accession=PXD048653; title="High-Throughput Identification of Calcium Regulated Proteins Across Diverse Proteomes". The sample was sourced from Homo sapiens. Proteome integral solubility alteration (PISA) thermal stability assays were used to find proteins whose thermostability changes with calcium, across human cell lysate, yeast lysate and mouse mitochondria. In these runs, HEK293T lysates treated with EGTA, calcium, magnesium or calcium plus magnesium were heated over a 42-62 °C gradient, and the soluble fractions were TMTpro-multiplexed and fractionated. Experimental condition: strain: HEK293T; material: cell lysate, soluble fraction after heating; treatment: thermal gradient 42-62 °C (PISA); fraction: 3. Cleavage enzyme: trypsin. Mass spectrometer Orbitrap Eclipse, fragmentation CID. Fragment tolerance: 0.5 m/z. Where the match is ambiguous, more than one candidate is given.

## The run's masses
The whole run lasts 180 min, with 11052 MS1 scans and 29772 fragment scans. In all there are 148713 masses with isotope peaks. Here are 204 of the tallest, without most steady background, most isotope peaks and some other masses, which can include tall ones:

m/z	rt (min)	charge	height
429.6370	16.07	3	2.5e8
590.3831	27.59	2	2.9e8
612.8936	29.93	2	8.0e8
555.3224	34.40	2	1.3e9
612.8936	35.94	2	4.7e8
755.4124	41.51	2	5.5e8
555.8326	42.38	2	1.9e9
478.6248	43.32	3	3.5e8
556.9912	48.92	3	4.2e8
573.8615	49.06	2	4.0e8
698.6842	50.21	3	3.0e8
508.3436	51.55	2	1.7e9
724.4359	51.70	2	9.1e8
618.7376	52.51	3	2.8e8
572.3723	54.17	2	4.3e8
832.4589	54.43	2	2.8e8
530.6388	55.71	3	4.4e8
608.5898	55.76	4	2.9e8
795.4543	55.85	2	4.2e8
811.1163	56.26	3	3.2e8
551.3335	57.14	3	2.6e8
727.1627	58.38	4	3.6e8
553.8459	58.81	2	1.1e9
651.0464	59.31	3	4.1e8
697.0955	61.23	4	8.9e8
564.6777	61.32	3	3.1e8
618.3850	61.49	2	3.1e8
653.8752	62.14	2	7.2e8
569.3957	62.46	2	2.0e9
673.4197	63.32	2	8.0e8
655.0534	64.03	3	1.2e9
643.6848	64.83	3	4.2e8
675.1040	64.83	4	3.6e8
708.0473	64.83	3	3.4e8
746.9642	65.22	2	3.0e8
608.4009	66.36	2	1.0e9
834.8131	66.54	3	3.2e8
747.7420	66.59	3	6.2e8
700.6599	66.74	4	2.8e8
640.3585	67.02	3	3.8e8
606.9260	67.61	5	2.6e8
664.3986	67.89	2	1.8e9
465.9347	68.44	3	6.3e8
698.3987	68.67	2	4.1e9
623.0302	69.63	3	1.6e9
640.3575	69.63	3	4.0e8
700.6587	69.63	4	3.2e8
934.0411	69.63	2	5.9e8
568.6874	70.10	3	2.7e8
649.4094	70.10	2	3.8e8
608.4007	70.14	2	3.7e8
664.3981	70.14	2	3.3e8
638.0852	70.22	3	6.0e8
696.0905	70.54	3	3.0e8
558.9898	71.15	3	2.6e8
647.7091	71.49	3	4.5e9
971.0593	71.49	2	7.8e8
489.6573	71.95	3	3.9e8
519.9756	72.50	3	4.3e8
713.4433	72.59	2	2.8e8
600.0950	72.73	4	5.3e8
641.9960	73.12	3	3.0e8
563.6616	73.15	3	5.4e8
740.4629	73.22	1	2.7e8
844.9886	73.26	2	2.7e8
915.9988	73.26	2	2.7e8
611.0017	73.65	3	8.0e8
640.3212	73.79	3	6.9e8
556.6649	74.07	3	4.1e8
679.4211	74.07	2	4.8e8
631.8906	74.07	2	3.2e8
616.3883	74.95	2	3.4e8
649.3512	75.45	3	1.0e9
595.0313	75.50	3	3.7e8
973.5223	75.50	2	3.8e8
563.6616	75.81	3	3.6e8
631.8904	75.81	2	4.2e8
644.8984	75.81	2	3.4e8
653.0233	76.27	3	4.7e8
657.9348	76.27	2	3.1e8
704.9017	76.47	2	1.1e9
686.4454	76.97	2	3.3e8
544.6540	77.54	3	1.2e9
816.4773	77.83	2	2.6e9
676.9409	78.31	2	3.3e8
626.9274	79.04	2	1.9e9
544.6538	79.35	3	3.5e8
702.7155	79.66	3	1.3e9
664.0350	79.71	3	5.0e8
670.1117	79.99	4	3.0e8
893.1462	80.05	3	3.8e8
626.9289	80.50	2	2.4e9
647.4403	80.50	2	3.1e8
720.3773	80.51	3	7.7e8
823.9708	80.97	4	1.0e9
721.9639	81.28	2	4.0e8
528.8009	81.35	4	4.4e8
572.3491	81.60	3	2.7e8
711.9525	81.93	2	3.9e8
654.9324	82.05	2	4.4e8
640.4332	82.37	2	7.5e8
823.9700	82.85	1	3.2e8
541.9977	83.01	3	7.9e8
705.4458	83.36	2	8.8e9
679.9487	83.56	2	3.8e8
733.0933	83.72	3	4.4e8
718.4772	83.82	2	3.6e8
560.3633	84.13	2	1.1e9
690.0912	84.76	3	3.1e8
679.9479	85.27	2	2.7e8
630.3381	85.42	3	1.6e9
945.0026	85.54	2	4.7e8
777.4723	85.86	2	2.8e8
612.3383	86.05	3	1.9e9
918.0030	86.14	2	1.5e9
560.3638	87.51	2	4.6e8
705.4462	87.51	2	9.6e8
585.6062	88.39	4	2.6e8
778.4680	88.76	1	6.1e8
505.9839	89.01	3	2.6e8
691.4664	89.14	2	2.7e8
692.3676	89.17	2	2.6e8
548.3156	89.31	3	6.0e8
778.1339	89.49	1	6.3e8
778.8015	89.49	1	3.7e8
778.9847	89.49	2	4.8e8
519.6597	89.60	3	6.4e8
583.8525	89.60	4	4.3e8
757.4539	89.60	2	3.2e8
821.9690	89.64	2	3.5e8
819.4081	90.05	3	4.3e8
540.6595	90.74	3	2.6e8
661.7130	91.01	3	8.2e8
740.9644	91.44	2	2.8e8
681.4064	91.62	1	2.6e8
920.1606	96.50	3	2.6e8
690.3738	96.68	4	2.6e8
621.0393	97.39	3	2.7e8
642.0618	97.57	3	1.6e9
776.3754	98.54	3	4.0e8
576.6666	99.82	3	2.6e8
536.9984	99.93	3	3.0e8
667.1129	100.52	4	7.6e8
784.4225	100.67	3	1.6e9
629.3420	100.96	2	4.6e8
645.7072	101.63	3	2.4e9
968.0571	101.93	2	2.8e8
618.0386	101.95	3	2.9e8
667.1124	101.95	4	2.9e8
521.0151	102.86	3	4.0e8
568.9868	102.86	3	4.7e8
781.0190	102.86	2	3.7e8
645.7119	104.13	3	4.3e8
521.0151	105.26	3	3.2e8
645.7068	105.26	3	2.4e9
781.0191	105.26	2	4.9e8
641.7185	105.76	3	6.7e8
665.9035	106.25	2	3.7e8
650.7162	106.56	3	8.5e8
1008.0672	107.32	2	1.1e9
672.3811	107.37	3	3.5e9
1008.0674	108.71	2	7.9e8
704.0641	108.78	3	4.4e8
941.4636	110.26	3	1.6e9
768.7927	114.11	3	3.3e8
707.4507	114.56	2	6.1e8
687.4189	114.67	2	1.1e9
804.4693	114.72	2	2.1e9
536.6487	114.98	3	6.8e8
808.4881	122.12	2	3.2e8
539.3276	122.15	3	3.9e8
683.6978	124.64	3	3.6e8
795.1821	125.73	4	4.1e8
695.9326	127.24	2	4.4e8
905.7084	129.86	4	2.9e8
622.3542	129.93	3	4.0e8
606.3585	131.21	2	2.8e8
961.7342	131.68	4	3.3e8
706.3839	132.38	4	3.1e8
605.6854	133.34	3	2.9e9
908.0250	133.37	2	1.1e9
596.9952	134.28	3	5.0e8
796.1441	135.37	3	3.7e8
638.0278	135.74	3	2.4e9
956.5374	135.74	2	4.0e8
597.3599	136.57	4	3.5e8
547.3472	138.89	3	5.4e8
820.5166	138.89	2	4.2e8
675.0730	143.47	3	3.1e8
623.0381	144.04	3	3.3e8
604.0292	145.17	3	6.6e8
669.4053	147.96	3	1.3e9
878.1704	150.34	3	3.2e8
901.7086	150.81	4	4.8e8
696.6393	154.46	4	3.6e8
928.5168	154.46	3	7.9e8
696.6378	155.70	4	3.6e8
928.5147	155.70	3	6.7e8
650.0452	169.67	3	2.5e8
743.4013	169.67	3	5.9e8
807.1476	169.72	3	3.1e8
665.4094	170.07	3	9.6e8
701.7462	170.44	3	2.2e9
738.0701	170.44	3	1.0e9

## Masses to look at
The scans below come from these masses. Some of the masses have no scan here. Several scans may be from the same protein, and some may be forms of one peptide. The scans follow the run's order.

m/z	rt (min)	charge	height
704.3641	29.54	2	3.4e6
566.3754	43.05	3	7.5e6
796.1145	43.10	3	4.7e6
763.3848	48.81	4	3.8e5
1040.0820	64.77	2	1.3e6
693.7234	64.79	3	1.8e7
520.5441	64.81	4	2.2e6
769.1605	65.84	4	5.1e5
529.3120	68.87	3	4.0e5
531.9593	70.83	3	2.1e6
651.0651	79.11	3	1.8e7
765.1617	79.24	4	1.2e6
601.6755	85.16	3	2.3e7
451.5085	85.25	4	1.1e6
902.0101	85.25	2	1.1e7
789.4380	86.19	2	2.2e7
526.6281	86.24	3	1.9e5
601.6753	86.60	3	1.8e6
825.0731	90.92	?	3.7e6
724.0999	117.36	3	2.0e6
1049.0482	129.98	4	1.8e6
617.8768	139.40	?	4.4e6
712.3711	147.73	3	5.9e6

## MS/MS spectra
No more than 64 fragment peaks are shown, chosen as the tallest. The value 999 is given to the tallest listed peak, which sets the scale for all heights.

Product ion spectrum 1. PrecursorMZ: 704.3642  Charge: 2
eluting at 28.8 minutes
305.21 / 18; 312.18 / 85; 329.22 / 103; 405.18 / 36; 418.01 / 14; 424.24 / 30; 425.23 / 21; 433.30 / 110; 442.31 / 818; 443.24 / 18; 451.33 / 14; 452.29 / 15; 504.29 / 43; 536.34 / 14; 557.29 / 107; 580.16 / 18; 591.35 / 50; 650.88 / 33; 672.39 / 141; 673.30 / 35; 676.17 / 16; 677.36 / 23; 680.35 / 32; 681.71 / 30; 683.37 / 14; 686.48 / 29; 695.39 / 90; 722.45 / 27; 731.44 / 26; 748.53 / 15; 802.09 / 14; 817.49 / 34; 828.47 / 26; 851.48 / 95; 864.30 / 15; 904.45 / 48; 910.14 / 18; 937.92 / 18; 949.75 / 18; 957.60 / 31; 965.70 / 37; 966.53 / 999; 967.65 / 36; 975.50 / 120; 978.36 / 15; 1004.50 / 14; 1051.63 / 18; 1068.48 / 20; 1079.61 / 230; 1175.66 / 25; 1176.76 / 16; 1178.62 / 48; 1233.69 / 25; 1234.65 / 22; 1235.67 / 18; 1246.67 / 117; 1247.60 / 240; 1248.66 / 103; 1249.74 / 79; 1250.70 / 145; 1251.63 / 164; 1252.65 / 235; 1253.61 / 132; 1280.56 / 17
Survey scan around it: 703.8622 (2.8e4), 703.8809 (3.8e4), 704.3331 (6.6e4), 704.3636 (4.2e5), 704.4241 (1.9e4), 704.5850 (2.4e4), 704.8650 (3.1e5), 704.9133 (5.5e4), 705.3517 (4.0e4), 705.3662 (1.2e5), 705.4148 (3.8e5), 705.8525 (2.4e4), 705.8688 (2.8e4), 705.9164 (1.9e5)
Candidates:
1. [TMTpro]-QASMEDIPGR [99%]
Peak labels: 312.18 y3-NH3, 329.22 y3, 405.18 a1, 424.24 y4-H2O, 433.30 b1, 442.31 y4, 443.24 y4 isotope, 504.29 b2, 557.29 y5, 591.35 b3, 686.48 y6, 695.39 parent-H2O++, 722.45 b4, 817.49 y7, 851.48 b5, 904.45 y8, 957.60 y9-H2O, 966.53 b6, 967.65 b6 isotope, 975.50 y9, 1079.61 b7, 1233.69 b9, 1234.65 b9 isotope

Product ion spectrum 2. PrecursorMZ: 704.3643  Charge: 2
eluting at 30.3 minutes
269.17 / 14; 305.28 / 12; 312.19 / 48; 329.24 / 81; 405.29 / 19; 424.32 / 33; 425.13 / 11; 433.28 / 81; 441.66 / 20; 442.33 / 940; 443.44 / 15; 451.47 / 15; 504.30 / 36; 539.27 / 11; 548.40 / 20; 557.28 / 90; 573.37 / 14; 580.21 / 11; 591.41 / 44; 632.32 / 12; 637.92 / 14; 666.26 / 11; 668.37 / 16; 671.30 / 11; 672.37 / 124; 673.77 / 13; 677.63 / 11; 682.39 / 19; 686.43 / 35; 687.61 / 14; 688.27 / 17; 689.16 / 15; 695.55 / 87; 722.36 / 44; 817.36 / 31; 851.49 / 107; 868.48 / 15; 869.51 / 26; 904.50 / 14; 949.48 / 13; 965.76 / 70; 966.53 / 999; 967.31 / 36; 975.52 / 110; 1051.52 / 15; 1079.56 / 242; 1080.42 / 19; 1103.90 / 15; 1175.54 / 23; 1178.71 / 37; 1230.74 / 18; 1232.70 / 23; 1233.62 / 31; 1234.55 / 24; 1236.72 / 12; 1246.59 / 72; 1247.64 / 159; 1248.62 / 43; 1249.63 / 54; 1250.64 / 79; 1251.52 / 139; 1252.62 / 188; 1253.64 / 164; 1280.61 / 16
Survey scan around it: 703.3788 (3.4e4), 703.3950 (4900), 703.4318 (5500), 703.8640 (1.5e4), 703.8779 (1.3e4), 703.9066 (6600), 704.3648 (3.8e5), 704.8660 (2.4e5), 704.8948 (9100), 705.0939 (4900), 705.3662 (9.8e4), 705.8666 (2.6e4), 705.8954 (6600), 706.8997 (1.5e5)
The same precursor as scan 1, but 2 min later. Recurring here: scan 1's b7, b9, y3, y4, y5, y6, y7 and y9.
Candidates:
1. [TMTpro]-QASMEDIPGR [99%]
Peak labels: 312.19 y3-NH3, 329.24 y3, 424.32 y4-H2O, 425.13 y4-H2O isotope, 433.28 b1, 442.33 y4, 443.44 y4 isotope, 504.30 b2, 557.28 y5, 591.41 b3, 686.43 y6, 687.61 y6 isotope, 695.55 parent-H2O++, 722.36 b4, 817.36 y7, 851.49 b5, 966.53 b6, 975.52 y9, 1079.56 b7, 1080.42 b7 isotope, 1233.62 b9, 1234.55 b9 isotope

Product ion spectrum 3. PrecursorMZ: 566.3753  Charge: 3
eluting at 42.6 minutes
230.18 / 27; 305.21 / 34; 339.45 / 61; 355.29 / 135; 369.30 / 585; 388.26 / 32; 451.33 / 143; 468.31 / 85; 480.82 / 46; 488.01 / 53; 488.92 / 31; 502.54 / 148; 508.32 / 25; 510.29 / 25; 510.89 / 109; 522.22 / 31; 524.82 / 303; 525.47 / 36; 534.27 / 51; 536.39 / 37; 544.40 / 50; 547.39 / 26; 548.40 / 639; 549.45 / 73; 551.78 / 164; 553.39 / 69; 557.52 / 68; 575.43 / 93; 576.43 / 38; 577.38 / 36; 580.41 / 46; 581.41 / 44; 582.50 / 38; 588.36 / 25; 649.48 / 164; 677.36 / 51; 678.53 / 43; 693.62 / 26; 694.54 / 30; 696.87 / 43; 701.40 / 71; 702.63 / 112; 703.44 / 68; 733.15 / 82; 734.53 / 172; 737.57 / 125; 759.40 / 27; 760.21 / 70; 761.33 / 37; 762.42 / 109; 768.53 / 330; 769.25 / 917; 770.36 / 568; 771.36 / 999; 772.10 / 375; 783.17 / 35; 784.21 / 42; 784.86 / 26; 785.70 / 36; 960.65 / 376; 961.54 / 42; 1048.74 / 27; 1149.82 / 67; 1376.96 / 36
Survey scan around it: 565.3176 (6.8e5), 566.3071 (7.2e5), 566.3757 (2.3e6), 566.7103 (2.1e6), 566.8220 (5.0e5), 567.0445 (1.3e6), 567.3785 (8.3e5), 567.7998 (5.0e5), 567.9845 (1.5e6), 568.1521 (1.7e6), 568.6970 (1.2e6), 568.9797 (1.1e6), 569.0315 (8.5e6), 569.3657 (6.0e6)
Candidates:
1. [TMTpro]-K[TMTpro]LAVEPK[TMTpro] [95%]
Peak labels: 339.45 y3++, 369.30 b1++, 451.33 y1, 480.82 y6++, 510.89 b4++, 548.40 y2, 549.45 y2 isotope, 575.43 b5++, 677.36 y3, 737.57 b1, 960.65 y6, 961.54 y6 isotope, 1149.82 b5

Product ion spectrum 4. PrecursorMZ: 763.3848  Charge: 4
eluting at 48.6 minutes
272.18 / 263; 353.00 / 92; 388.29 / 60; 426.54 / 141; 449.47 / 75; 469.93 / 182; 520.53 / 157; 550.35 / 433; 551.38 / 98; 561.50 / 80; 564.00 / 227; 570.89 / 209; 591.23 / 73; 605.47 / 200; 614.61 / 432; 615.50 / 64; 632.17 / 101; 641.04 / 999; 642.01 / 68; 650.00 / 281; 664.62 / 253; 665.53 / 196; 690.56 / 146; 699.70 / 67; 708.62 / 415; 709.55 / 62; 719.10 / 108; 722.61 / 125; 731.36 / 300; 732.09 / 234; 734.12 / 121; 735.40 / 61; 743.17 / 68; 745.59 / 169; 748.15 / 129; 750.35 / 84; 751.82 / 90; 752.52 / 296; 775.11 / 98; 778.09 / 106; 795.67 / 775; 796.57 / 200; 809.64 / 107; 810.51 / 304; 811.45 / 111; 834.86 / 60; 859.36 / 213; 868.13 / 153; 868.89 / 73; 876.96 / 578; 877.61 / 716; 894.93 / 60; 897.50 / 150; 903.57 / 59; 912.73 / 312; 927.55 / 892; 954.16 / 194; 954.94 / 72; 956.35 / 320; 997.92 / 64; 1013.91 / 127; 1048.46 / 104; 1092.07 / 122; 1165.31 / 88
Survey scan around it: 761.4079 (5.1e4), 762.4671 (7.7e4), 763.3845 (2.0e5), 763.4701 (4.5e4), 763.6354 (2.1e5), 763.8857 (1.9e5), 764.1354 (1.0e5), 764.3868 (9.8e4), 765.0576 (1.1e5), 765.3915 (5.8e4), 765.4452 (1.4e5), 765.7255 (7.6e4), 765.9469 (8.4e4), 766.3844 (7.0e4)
Candidates:
1. [TMTpro]-GSTPYSQDSAYSSSTTSTSFK[TMTpro]PR [99%]
Peak labels: 272.18 y2, 353.00 y3++, 426.54 y4++, 469.93 y5++, 520.53 y6++, 550.35 b3, 551.38 b3 isotope, 564.00 y7++, 614.61 y8++ or b9++, 708.62 y10++, 719.10 y17+++, 722.61 b11-H2O++, 731.36 b11++, 743.17 y11-H2O++, 751.82 y11++, 775.11 b12++, 795.67 y12++, 809.64 b13-H2O++, 810.51 b5, 811.45 b5 isotope, 868.13 y13-H2O++ or y21+++, 876.96 y13++, 897.50 b6, 912.73 y14++ or b15++, 954.16 b16-H2O++, 956.35 y15++, 1013.91 y16++, 1165.31 b20-H2O++

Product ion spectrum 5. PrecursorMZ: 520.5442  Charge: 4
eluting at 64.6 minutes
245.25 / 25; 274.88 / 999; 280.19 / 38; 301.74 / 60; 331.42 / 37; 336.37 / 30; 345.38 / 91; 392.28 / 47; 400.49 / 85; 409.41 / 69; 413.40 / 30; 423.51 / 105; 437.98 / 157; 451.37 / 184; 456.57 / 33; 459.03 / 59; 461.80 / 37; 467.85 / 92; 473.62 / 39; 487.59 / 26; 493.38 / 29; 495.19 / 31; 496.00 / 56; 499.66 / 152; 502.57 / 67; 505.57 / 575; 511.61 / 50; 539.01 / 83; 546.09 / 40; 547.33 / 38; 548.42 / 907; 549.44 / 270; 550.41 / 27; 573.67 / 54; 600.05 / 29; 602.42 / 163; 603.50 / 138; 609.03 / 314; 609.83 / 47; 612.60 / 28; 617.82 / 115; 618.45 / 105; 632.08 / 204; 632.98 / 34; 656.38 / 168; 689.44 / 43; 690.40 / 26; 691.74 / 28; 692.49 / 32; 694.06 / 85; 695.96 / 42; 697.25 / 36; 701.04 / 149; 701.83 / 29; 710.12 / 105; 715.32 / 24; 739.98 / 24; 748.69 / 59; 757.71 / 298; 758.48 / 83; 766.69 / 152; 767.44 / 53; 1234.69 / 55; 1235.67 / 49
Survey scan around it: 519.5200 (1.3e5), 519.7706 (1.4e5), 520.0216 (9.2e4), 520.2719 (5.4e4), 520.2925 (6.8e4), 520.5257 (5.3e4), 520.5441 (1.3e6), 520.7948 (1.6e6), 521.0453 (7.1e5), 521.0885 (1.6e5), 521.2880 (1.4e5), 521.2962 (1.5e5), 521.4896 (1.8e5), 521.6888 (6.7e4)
Candidates:
1. [TMTpro]-SPLSQGDSSAPSLPK[TMTpro] [99%]
Peak labels: 274.88 y2++, 331.42 y3++, 345.38 b4++, 392.28 b1, 423.51 y5++, 437.98 b6++, 451.37 y1, 459.03 y6++, 502.57 y7++, 539.01 b8++, 546.09 y8++, 548.42 y2, 549.44 y2 isotope, 602.42 b3, 609.03 b10-H2O++, 617.82 b10++, 632.08 y10++, 689.44 b4, 690.40 b4 isotope, 695.96 y11++, 701.04 b12-H2O++, 710.12 b12++, 748.69 y4, 757.71 b13-H2O++, 766.69 b13++, 1234.69 b10, 1235.67 b10 isotope

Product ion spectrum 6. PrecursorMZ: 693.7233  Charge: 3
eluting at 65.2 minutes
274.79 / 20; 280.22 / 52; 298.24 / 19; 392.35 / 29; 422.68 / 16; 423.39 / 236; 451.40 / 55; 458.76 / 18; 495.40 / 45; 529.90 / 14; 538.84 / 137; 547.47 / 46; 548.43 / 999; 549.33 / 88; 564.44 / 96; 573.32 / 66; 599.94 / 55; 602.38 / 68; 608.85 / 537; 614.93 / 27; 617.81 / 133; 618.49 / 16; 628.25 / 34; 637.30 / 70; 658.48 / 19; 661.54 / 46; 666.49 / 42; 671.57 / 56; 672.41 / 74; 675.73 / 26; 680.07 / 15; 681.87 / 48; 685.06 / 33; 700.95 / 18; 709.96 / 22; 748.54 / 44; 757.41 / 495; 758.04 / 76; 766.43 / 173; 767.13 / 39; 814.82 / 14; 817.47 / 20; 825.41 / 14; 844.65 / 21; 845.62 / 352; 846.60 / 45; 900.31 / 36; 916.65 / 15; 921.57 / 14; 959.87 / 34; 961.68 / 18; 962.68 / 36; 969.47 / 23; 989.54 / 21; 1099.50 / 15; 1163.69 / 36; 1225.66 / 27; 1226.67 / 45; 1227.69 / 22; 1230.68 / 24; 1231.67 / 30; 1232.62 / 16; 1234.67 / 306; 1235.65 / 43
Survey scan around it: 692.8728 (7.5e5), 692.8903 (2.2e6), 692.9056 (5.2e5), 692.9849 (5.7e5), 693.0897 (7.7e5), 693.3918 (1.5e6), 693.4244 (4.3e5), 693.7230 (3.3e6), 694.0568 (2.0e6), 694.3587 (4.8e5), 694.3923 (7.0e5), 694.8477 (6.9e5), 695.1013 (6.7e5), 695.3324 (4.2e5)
Same neutral mass as scan 5, at another charge. The peaks in common include that scan's b10++, b12++, b13++, y1, y2, y2++, y4 and y5++.
Candidates:
1. [TMTpro]-SPLSQGDSSAPSLPK[TMTpro] [99%]
Peak labels: 274.79 y2++, 392.35 b1, 423.39 y5++, 451.40 y1, 495.40 b7++, 538.84 b8++, 548.43 y2, 549.33 y2 isotope, 573.32 b9-H2O++, 602.38 b3, 608.85 b10-H2O++, 617.81 b10++, 661.54 y3, 666.49 b11++, 709.96 b12++, 748.54 y4, 757.41 b13-H2O++, 766.43 b13++, 817.47 b5, 844.65 y14++, 845.62 y5, 916.65 y6, 989.54 b7, 1163.69 b9, 1234.67 b10, 1235.65 b10 isotope

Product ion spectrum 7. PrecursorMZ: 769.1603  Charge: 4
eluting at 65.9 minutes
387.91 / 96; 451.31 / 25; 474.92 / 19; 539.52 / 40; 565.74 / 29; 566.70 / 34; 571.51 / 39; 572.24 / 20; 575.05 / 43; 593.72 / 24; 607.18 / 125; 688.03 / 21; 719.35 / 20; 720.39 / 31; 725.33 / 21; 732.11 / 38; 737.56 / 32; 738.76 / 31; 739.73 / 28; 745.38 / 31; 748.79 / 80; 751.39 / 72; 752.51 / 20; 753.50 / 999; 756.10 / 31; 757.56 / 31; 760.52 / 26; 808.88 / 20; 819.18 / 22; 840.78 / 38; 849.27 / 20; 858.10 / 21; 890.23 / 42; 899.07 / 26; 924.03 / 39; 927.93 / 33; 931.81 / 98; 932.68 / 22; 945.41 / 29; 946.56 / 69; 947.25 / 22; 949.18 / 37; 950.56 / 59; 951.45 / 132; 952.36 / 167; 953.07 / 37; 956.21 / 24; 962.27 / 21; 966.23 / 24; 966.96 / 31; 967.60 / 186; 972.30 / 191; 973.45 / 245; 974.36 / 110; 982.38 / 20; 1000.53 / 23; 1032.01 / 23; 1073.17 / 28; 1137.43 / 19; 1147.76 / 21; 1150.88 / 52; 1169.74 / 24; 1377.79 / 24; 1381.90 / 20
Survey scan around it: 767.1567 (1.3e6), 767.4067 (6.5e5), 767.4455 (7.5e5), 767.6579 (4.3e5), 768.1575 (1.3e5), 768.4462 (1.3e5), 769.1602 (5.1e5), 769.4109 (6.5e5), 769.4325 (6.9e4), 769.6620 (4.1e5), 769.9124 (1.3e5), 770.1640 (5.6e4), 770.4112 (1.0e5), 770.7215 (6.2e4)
Candidates:
1. [TMTpro]-K[TMTpro]M[Oxidation]QEAPESATVIFAGDTNLRDR [90%]
Peak labels: 387.91 y6++, 607.18 b5++, 737.56 b1, 899.07 b11++, 931.81 y17++, 966.96 y18++, 1000.53 y9-NH3

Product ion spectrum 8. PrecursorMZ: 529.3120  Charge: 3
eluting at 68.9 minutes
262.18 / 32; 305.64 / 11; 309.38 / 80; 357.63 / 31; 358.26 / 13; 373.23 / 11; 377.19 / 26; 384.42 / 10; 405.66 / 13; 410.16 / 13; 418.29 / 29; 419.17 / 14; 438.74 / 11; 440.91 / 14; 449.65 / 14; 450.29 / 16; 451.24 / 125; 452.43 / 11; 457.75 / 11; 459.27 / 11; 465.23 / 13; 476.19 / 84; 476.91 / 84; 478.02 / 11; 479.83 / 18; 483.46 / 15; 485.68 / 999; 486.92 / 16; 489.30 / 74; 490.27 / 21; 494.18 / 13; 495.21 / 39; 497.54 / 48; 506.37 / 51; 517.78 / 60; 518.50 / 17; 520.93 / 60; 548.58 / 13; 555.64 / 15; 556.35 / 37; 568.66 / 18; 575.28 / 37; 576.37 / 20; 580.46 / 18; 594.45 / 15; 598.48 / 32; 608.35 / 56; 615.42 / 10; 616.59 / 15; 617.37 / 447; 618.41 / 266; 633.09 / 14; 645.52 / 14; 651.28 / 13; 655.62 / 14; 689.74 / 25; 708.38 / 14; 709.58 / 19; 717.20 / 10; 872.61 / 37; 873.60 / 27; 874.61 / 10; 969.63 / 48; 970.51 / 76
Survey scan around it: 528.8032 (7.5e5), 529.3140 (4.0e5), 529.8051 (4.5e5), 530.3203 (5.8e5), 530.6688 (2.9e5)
Candidates:
1. [TMTpro]-LAQPPSLVVDSR [99%]
Peak labels: 262.18 y2, 377.19 y3, 418.29 b1, 476.19 y4, 476.91 y9-NH3++, 485.68 y9++, 489.30 b2, 490.27 b2 isotope, 506.37 b7++, 575.28 y5, 617.37 b3, 872.61 y8, 969.63 y9

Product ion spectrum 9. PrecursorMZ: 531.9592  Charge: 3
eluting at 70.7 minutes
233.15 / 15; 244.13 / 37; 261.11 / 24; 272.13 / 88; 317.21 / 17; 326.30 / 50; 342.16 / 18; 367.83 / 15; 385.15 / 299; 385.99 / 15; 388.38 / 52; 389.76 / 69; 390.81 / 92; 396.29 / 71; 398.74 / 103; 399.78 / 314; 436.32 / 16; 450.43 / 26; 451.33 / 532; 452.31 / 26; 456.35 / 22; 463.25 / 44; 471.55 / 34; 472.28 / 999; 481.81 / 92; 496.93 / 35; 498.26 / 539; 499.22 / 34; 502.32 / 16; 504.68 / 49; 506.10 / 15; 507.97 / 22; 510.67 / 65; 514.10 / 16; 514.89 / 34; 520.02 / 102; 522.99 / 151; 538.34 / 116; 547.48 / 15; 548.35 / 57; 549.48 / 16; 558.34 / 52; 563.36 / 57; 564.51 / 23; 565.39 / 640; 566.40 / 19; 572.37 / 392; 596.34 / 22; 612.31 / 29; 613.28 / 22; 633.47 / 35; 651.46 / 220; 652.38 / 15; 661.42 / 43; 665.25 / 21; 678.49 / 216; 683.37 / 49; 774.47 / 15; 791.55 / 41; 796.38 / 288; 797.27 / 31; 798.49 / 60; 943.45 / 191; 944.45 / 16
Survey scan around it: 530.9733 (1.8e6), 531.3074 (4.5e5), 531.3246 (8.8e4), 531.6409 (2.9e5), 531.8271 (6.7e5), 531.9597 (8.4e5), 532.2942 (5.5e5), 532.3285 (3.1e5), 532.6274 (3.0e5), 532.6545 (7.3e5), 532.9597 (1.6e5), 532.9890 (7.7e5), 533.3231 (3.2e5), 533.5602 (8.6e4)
Candidates:
1. [TMTpro]-MC[Carbamidomethyl]SLM[Oxidation]LSK[TMTpro] [99%]
Peak labels: 326.30 y3++, 389.76 b4-H2O++, 390.81 y4-H2O++, 398.74 b4++, 399.78 y4++, 436.32 b1, 451.33 y1, 452.31 y1 isotope, 456.35 y5++, 463.25 b5-H2O++, 472.28 b5++, 520.02 b6-H2O++, 538.34 y2, 572.37 b7++, 596.34 b2, 633.47 y3-H2O, 651.46 y3, 652.38 y3 isotope, 683.37 b3, 796.38 b4, 797.27 b4 isotope, 798.49 y4, 943.45 b5, 944.45 b5 isotope

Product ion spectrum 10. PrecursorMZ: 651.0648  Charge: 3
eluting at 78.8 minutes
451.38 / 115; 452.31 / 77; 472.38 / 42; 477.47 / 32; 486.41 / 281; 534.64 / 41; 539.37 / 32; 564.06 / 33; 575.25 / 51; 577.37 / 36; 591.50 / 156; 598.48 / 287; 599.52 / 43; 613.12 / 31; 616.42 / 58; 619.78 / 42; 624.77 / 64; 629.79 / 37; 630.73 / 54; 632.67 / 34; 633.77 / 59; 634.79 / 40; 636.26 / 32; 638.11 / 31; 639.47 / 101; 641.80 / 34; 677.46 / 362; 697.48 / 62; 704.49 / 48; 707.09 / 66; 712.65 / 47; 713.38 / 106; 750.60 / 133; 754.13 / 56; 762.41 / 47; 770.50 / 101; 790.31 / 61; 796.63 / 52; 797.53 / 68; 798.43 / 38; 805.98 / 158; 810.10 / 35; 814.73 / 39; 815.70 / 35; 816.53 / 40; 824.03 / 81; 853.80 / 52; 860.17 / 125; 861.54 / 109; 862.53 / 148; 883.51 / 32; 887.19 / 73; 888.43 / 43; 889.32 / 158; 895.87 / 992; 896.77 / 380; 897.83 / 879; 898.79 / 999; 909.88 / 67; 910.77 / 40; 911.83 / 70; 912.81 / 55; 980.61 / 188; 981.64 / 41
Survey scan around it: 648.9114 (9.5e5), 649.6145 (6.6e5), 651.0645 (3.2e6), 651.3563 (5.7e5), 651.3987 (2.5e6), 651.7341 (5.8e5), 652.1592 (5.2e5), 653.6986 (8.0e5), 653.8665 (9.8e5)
Candidates:
1. [TMTpro]-FSK[TMTpro]PIGDFK[TMTpro] [99%]
Peak labels: 451.38 y1, 486.41 b3++, 539.37 b2, 591.50 b5++, 598.48 y2, 599.52 y2 isotope, 677.46 b7++, 713.38 y3, 750.60 y8++, 770.50 y4, 883.51 y5, 980.61 y6, 981.64 y6 isotope

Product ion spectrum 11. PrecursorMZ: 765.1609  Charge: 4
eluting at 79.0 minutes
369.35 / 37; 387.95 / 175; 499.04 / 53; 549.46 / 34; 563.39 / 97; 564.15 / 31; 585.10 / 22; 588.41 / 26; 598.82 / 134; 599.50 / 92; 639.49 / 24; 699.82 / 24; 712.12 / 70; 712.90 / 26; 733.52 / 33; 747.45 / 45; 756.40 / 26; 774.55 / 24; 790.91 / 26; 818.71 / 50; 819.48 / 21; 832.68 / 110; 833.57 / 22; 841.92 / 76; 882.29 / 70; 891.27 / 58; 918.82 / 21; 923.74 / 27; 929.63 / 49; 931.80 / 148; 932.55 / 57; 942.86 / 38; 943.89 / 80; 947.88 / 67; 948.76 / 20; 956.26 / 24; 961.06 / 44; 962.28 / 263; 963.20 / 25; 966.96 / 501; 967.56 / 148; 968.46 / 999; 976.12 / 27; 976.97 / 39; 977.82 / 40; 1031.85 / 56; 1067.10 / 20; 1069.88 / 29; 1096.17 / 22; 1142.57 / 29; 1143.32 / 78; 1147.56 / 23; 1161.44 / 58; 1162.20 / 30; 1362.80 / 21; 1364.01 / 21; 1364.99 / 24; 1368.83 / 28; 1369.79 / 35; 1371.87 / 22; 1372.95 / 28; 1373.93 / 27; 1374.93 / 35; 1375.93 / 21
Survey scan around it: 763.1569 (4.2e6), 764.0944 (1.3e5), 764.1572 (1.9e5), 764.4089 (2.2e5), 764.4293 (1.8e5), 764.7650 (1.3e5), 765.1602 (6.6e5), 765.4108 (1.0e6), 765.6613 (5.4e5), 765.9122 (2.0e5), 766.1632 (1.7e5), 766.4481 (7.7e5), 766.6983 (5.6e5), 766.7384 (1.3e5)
Against scan 7, the neutral mass is about 16.00 Da lighter. Recurring here: that scan's y6++, y17++ and y18++. Shifted by that mass, divided by the ion's charge: scan 7's b5++ to 598.82.
Candidates:
1. [TMTpro]-K[TMTpro]MQEAPESATVIFAGDTNLRDR [99%]
Peak labels: 387.95 y6++, 563.39 b4++, 598.82 b5++, 756.40 y6-H2O, 832.68 b10-H2O++, 931.80 y17++, 962.28 b21+++, 966.96 y18++, 968.46 a3, 1142.57 b16++, 1147.56 y10-NH3

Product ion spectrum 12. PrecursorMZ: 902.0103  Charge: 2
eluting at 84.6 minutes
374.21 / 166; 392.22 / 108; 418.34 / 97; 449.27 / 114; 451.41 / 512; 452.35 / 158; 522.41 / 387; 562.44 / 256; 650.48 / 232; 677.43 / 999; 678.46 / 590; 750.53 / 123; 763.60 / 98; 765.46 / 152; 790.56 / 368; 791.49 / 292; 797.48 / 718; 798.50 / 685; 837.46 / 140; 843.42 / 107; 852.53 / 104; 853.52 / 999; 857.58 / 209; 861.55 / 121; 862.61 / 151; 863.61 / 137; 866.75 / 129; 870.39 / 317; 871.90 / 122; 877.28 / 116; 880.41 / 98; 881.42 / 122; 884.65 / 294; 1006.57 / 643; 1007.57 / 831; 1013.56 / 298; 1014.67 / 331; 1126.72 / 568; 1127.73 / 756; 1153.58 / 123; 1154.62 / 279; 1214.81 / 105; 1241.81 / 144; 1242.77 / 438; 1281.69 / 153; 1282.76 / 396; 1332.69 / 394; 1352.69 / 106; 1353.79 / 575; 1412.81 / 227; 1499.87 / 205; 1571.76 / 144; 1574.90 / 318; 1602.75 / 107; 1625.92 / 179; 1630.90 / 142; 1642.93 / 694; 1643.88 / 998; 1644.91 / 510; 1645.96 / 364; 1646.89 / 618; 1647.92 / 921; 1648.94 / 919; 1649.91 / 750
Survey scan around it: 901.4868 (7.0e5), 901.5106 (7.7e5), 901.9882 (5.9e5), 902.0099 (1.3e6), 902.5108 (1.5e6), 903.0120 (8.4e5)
Candidates:
1. [TMTpro]-SGIDITDFQAK[TMTpro] [99%]
Peak labels: 392.22 b1, 449.27 b2, 451.41 y1, 452.35 y1 isotope, 522.41 y2, 562.44 b3, 650.48 y3, 677.43 b4, 790.56 b5, 797.48 y4, 1006.57 b7, 1013.56 y6, 1126.72 y7, 1153.58 b8, 1241.81 y8, 1281.69 b9, 1352.69 b10

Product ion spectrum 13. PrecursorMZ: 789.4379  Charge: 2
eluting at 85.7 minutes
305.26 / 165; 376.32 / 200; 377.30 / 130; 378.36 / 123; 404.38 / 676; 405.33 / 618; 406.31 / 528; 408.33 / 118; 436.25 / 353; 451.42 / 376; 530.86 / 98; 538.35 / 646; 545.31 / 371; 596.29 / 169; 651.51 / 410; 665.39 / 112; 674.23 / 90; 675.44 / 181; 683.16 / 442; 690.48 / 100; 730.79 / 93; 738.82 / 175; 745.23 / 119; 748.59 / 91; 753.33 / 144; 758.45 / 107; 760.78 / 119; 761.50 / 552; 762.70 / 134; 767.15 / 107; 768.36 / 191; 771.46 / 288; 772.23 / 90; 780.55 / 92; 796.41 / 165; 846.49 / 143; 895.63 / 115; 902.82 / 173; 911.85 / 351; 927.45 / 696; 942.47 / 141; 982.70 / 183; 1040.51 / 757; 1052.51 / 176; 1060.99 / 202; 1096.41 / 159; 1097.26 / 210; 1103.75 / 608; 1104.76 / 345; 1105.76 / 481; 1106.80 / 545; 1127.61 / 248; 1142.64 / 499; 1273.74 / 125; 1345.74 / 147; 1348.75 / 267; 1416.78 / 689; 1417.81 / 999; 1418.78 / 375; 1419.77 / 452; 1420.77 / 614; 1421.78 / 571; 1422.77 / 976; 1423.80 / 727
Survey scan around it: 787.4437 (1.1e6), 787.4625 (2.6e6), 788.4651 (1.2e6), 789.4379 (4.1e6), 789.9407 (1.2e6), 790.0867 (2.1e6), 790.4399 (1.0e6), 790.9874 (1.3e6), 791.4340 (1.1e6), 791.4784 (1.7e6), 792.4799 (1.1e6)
Relative to scan 9, this peptide measures about 15.99 Da lighter. Shared peaks include scan 9's b1, b2, b4, y1, y2 and y3. Shifted by that mass: scan 9's b5 to 927.45.
Candidates:
1. [TMTpro]-MC[Carbamidomethyl]SLMLSK[TMTpro] [99%]
Peak labels: 408.33 a1, 436.25 b1, 451.42 y1, 538.35 y2, 596.29 b2, 651.51 y3, 665.39 b3-H2O, 768.36 a4, 780.55 parent-H2O++, 796.41 b4, 895.63 y5, 927.45 b5, 982.70 y6, 1040.51 b6, 1127.61 b7, 1142.64 y7

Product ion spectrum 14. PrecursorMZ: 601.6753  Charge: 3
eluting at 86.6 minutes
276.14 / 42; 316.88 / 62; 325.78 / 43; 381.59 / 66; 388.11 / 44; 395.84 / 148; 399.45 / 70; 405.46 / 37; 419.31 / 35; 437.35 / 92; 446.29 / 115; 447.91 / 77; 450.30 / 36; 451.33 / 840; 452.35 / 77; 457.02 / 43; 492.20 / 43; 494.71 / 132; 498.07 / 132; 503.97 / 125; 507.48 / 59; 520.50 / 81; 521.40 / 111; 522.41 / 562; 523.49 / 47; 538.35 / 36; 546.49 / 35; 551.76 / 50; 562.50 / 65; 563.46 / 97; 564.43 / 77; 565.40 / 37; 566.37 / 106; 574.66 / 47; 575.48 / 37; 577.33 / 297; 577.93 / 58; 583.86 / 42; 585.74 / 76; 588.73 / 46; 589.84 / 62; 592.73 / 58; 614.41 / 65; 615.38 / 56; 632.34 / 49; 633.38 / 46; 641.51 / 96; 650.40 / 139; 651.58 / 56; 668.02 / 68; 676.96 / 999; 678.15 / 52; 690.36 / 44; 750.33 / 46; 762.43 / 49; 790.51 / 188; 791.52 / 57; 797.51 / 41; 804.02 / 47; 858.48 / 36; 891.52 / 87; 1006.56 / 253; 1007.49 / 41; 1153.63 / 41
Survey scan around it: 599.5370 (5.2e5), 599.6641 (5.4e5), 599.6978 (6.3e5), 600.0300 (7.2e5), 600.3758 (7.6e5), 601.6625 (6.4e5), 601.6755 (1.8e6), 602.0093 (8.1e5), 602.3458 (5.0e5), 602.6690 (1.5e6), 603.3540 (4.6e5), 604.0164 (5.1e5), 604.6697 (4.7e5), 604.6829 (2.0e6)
The same neutral mass as scan 12, at another charge, but 2 min later. Shared peaks include that scan's b3, b5, b7, b8, y1, y2, y3 and y4.
Candidates:
1. [TMTpro]-SGIDITDFQAK[TMTpro] [99%]
Peak labels: 395.84 b5++, 437.35 b6-H2O++, 446.29 b6++, 451.33 y1, 452.35 y1 isotope, 494.71 b7-H2O++, 503.97 b7++, 507.48 y6++, 522.41 y2, 523.49 y2 isotope, 562.50 b3, 577.33 b8++, 641.51 b9++, 650.40 y3, 651.58 y3 isotope, 676.96 b10++, 790.51 b5, 791.52 b5 isotope, 797.51 y4, 891.52 b6, 1006.56 b7, 1007.49 b7 isotope, 1153.63 b8

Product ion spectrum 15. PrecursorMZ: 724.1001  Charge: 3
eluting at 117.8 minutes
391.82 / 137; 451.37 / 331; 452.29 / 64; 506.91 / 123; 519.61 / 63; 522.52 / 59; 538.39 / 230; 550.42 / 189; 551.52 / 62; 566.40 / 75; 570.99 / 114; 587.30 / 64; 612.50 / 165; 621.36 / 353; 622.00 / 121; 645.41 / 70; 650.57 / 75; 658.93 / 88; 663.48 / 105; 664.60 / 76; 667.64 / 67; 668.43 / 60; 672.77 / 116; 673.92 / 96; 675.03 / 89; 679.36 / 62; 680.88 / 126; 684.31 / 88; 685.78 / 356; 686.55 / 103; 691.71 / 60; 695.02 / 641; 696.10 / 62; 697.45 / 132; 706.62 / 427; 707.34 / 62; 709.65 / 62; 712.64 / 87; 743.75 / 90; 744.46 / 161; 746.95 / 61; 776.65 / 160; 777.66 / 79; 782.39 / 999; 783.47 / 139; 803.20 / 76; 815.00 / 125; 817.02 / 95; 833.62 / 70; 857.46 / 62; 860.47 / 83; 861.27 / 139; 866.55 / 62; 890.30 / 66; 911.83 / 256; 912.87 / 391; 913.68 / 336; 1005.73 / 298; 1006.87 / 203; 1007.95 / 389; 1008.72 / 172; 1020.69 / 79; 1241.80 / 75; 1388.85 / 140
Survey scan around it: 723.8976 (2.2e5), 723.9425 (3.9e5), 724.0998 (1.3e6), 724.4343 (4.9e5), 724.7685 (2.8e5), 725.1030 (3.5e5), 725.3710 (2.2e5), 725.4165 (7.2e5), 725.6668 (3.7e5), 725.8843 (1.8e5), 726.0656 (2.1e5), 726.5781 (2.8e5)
Candidates:
1. [TMTpro]-IRPVIEQTFPFSK[TMTpro] [99%]
Peak labels: 391.82 y4++, 451.37 y1, 452.29 y1 isotope, 506.91 b6++ or y6-H2O++, 538.39 y2, 570.99 b7++ or y7-H2O++, 612.50 b8-H2O++, 621.36 b8++, 695.02 b9++, 743.75 b10++, 782.39 y4, 783.47 y4 isotope, 817.02 b11++, 860.47 b12++, 866.55 b5-NH3, 1241.80 b8, 1388.85 b9

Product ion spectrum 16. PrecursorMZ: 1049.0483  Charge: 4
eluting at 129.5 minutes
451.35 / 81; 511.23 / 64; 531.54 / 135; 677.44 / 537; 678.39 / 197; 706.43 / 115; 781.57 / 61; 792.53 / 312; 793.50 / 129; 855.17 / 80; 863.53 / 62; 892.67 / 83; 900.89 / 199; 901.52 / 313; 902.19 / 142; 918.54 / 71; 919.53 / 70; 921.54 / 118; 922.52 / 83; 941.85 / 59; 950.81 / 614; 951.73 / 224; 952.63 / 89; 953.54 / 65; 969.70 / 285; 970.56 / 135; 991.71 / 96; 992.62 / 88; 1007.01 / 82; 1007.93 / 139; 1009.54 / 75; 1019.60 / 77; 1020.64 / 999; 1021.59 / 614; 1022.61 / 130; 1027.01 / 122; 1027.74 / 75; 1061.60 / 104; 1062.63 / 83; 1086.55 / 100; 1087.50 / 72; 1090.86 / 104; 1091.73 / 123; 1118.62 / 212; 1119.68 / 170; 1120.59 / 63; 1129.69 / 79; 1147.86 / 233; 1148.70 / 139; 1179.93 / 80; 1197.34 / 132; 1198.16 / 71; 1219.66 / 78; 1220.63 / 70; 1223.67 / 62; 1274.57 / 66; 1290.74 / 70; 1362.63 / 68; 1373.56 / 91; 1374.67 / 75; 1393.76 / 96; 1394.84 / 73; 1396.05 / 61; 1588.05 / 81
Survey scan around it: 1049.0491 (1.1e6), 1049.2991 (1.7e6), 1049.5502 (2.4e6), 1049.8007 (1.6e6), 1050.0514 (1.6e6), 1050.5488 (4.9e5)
Candidates:
1. [TMTpro]-NTSVTNVPNMSQMQTSVGIVPTQAIATGPTADPEK[TMTpro] [90%]
Peak labels: 451.35 y1, 531.54 y7++, 677.44 y3, 678.39 y3 isotope, 706.43 b4, 792.53 y4, 793.50 y4 isotope, 863.53 y5, 921.54 b6, 922.52 b6 isotope, 950.81 y16++, 969.70 b15++, 1007.01 y17++, 1020.64 b7, 1021.59 b7 isotope, 1061.60 y7, 1118.62 y8, 1119.68 y8 isotope, 1147.86 b19++, 1197.34 b20++, 1219.66 y9, 1220.63 y9 isotope, 1290.74 y10, 1362.63 b10

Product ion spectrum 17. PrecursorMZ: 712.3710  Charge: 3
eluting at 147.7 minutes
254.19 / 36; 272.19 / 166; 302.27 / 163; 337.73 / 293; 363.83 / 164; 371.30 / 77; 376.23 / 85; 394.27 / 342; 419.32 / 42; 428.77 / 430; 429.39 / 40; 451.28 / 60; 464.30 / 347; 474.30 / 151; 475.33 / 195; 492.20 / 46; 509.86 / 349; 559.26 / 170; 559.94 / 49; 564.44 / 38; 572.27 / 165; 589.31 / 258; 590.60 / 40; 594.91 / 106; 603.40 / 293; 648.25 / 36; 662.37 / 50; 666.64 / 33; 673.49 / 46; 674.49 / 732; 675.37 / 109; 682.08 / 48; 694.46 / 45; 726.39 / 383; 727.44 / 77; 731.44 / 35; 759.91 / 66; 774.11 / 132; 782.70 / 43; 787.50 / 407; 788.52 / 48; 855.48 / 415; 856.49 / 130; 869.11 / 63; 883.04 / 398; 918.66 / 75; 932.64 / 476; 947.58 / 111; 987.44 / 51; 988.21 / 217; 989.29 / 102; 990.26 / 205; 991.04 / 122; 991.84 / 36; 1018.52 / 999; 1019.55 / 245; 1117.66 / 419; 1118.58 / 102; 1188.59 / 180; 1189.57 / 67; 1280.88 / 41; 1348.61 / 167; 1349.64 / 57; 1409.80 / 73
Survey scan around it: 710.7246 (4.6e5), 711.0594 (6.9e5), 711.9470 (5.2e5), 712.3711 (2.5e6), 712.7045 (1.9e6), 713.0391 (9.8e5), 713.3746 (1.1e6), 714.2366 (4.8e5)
Candidates:
1. [TMTpro]-AVQALC[Carbamidomethyl]AVYEHW[Dioxidation]VPR [90%]
Peak labels: 254.19 y2-H2O, 272.19 y2, 302.27 b3++, 337.73 b4++, 363.83 y5++, 371.30 y3, 376.23 b1, 394.27 b5++, 474.30 b6++, 475.33 b2, 509.86 y7++ or b7++, 559.26 y8++ or b8++, 572.27 y4-NH3, 589.31 y4, 594.91 y9++, 603.40 b3, 674.49 b4, 675.37 b4 isotope, 726.39 y5, 727.44 y5 isotope, 731.44 y11++, 774.11 b11++, 787.50 b5, 788.52 b5 isotope, 855.48 y6, 856.49 y6 isotope, 883.04 b12++, 932.64 b13++, 947.58 b6, 1018.52 y7, 1019.55 y7 isotope, 1117.66 b8 or y8, 1188.59 y9, 1189.57 y9 isotope, 1348.61 y10, 1349.64 y10 isotope, 1409.80 b10

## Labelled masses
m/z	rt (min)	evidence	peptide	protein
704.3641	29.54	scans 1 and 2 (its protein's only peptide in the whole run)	[TMTpro]-QASMEDIPGR	LXN (rests on one peptide)
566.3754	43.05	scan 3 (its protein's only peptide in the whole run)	[TMTpro]-K[TMTpro]LAVEPK[TMTpro]	ICAM2 (rests on one peptide)
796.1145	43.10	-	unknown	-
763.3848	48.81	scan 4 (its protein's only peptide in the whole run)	[TMTpro]-GSTPYSQDSAYSSSTTSTSFK[TMTpro]PR	SETD1A (rests on one peptide)
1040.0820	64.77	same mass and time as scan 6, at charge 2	[TMTpro]-SPLSQGDSSAPSLPK[TMTpro]	CREBBP
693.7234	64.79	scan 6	[TMTpro]-SPLSQGDSSAPSLPK[TMTpro]	CREBBP
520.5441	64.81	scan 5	[TMTpro]-SPLSQGDSSAPSLPK[TMTpro]	CREBBP
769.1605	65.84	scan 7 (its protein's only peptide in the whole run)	[TMTpro]-K[TMTpro]M[Oxidation]QEAPESATVIFAGDTNLRDR	TDP2 (rests on one peptide)
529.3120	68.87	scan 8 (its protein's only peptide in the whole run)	[TMTpro]-LAQPPSLVVDSR	RNF31 (rests on one peptide)
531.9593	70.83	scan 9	[TMTpro]-MC[Carbamidomethyl]SLM[Oxidation]LSK[TMTpro]	EIF4G2
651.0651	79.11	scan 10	[TMTpro]-FSK[TMTpro]PIGDFK[TMTpro]	NUP153
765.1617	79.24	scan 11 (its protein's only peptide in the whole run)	[TMTpro]-K[TMTpro]MQEAPESATVIFAGDTNLRDR	TDP2 (rests on one peptide)
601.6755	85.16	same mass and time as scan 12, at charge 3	[TMTpro]-SGIDITDFQAK[TMTpro]	NUP153
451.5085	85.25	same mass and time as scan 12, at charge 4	[TMTpro]-SGIDITDFQAK[TMTpro]	NUP153
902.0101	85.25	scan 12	[TMTpro]-SGIDITDFQAK[TMTpro]	NUP153
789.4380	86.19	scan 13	[TMTpro]-MC[Carbamidomethyl]SLMLSK[TMTpro]	EIF4G2
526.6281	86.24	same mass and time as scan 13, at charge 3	[TMTpro]-MC[Carbamidomethyl]SLMLSK[TMTpro]	EIF4G2
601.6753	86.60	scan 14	[TMTpro]-SGIDITDFQAK[TMTpro]	NUP153
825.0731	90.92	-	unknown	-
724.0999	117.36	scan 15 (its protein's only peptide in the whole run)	[TMTpro]-IRPVIEQTFPFSK[TMTpro]	RTN4IP1 (rests on one peptide)
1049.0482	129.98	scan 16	[TMTpro]-NTSVTNVPNMSQMQTSVGIVPTQAIATGPTADPEK[TMTpro]	CREBBP
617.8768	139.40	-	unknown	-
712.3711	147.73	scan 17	[TMTpro]-AVQALC[Carbamidomethyl]AVYEHW[Dioxidation]VPR	UGDH

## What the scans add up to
- Scans 5, 6 and 16: 2 peptides of CREB-binding protein (CREBBP, Q92793). These scans cover residues 121-135 and 316-350 of its 2442 residues.
- Scans 10, 12 and 14: 2 peptides of Nuclear pore complex protein Nup153 (NUP153, P49790). These scans cover residues 343-353 and 952-960 of its 1475 residues.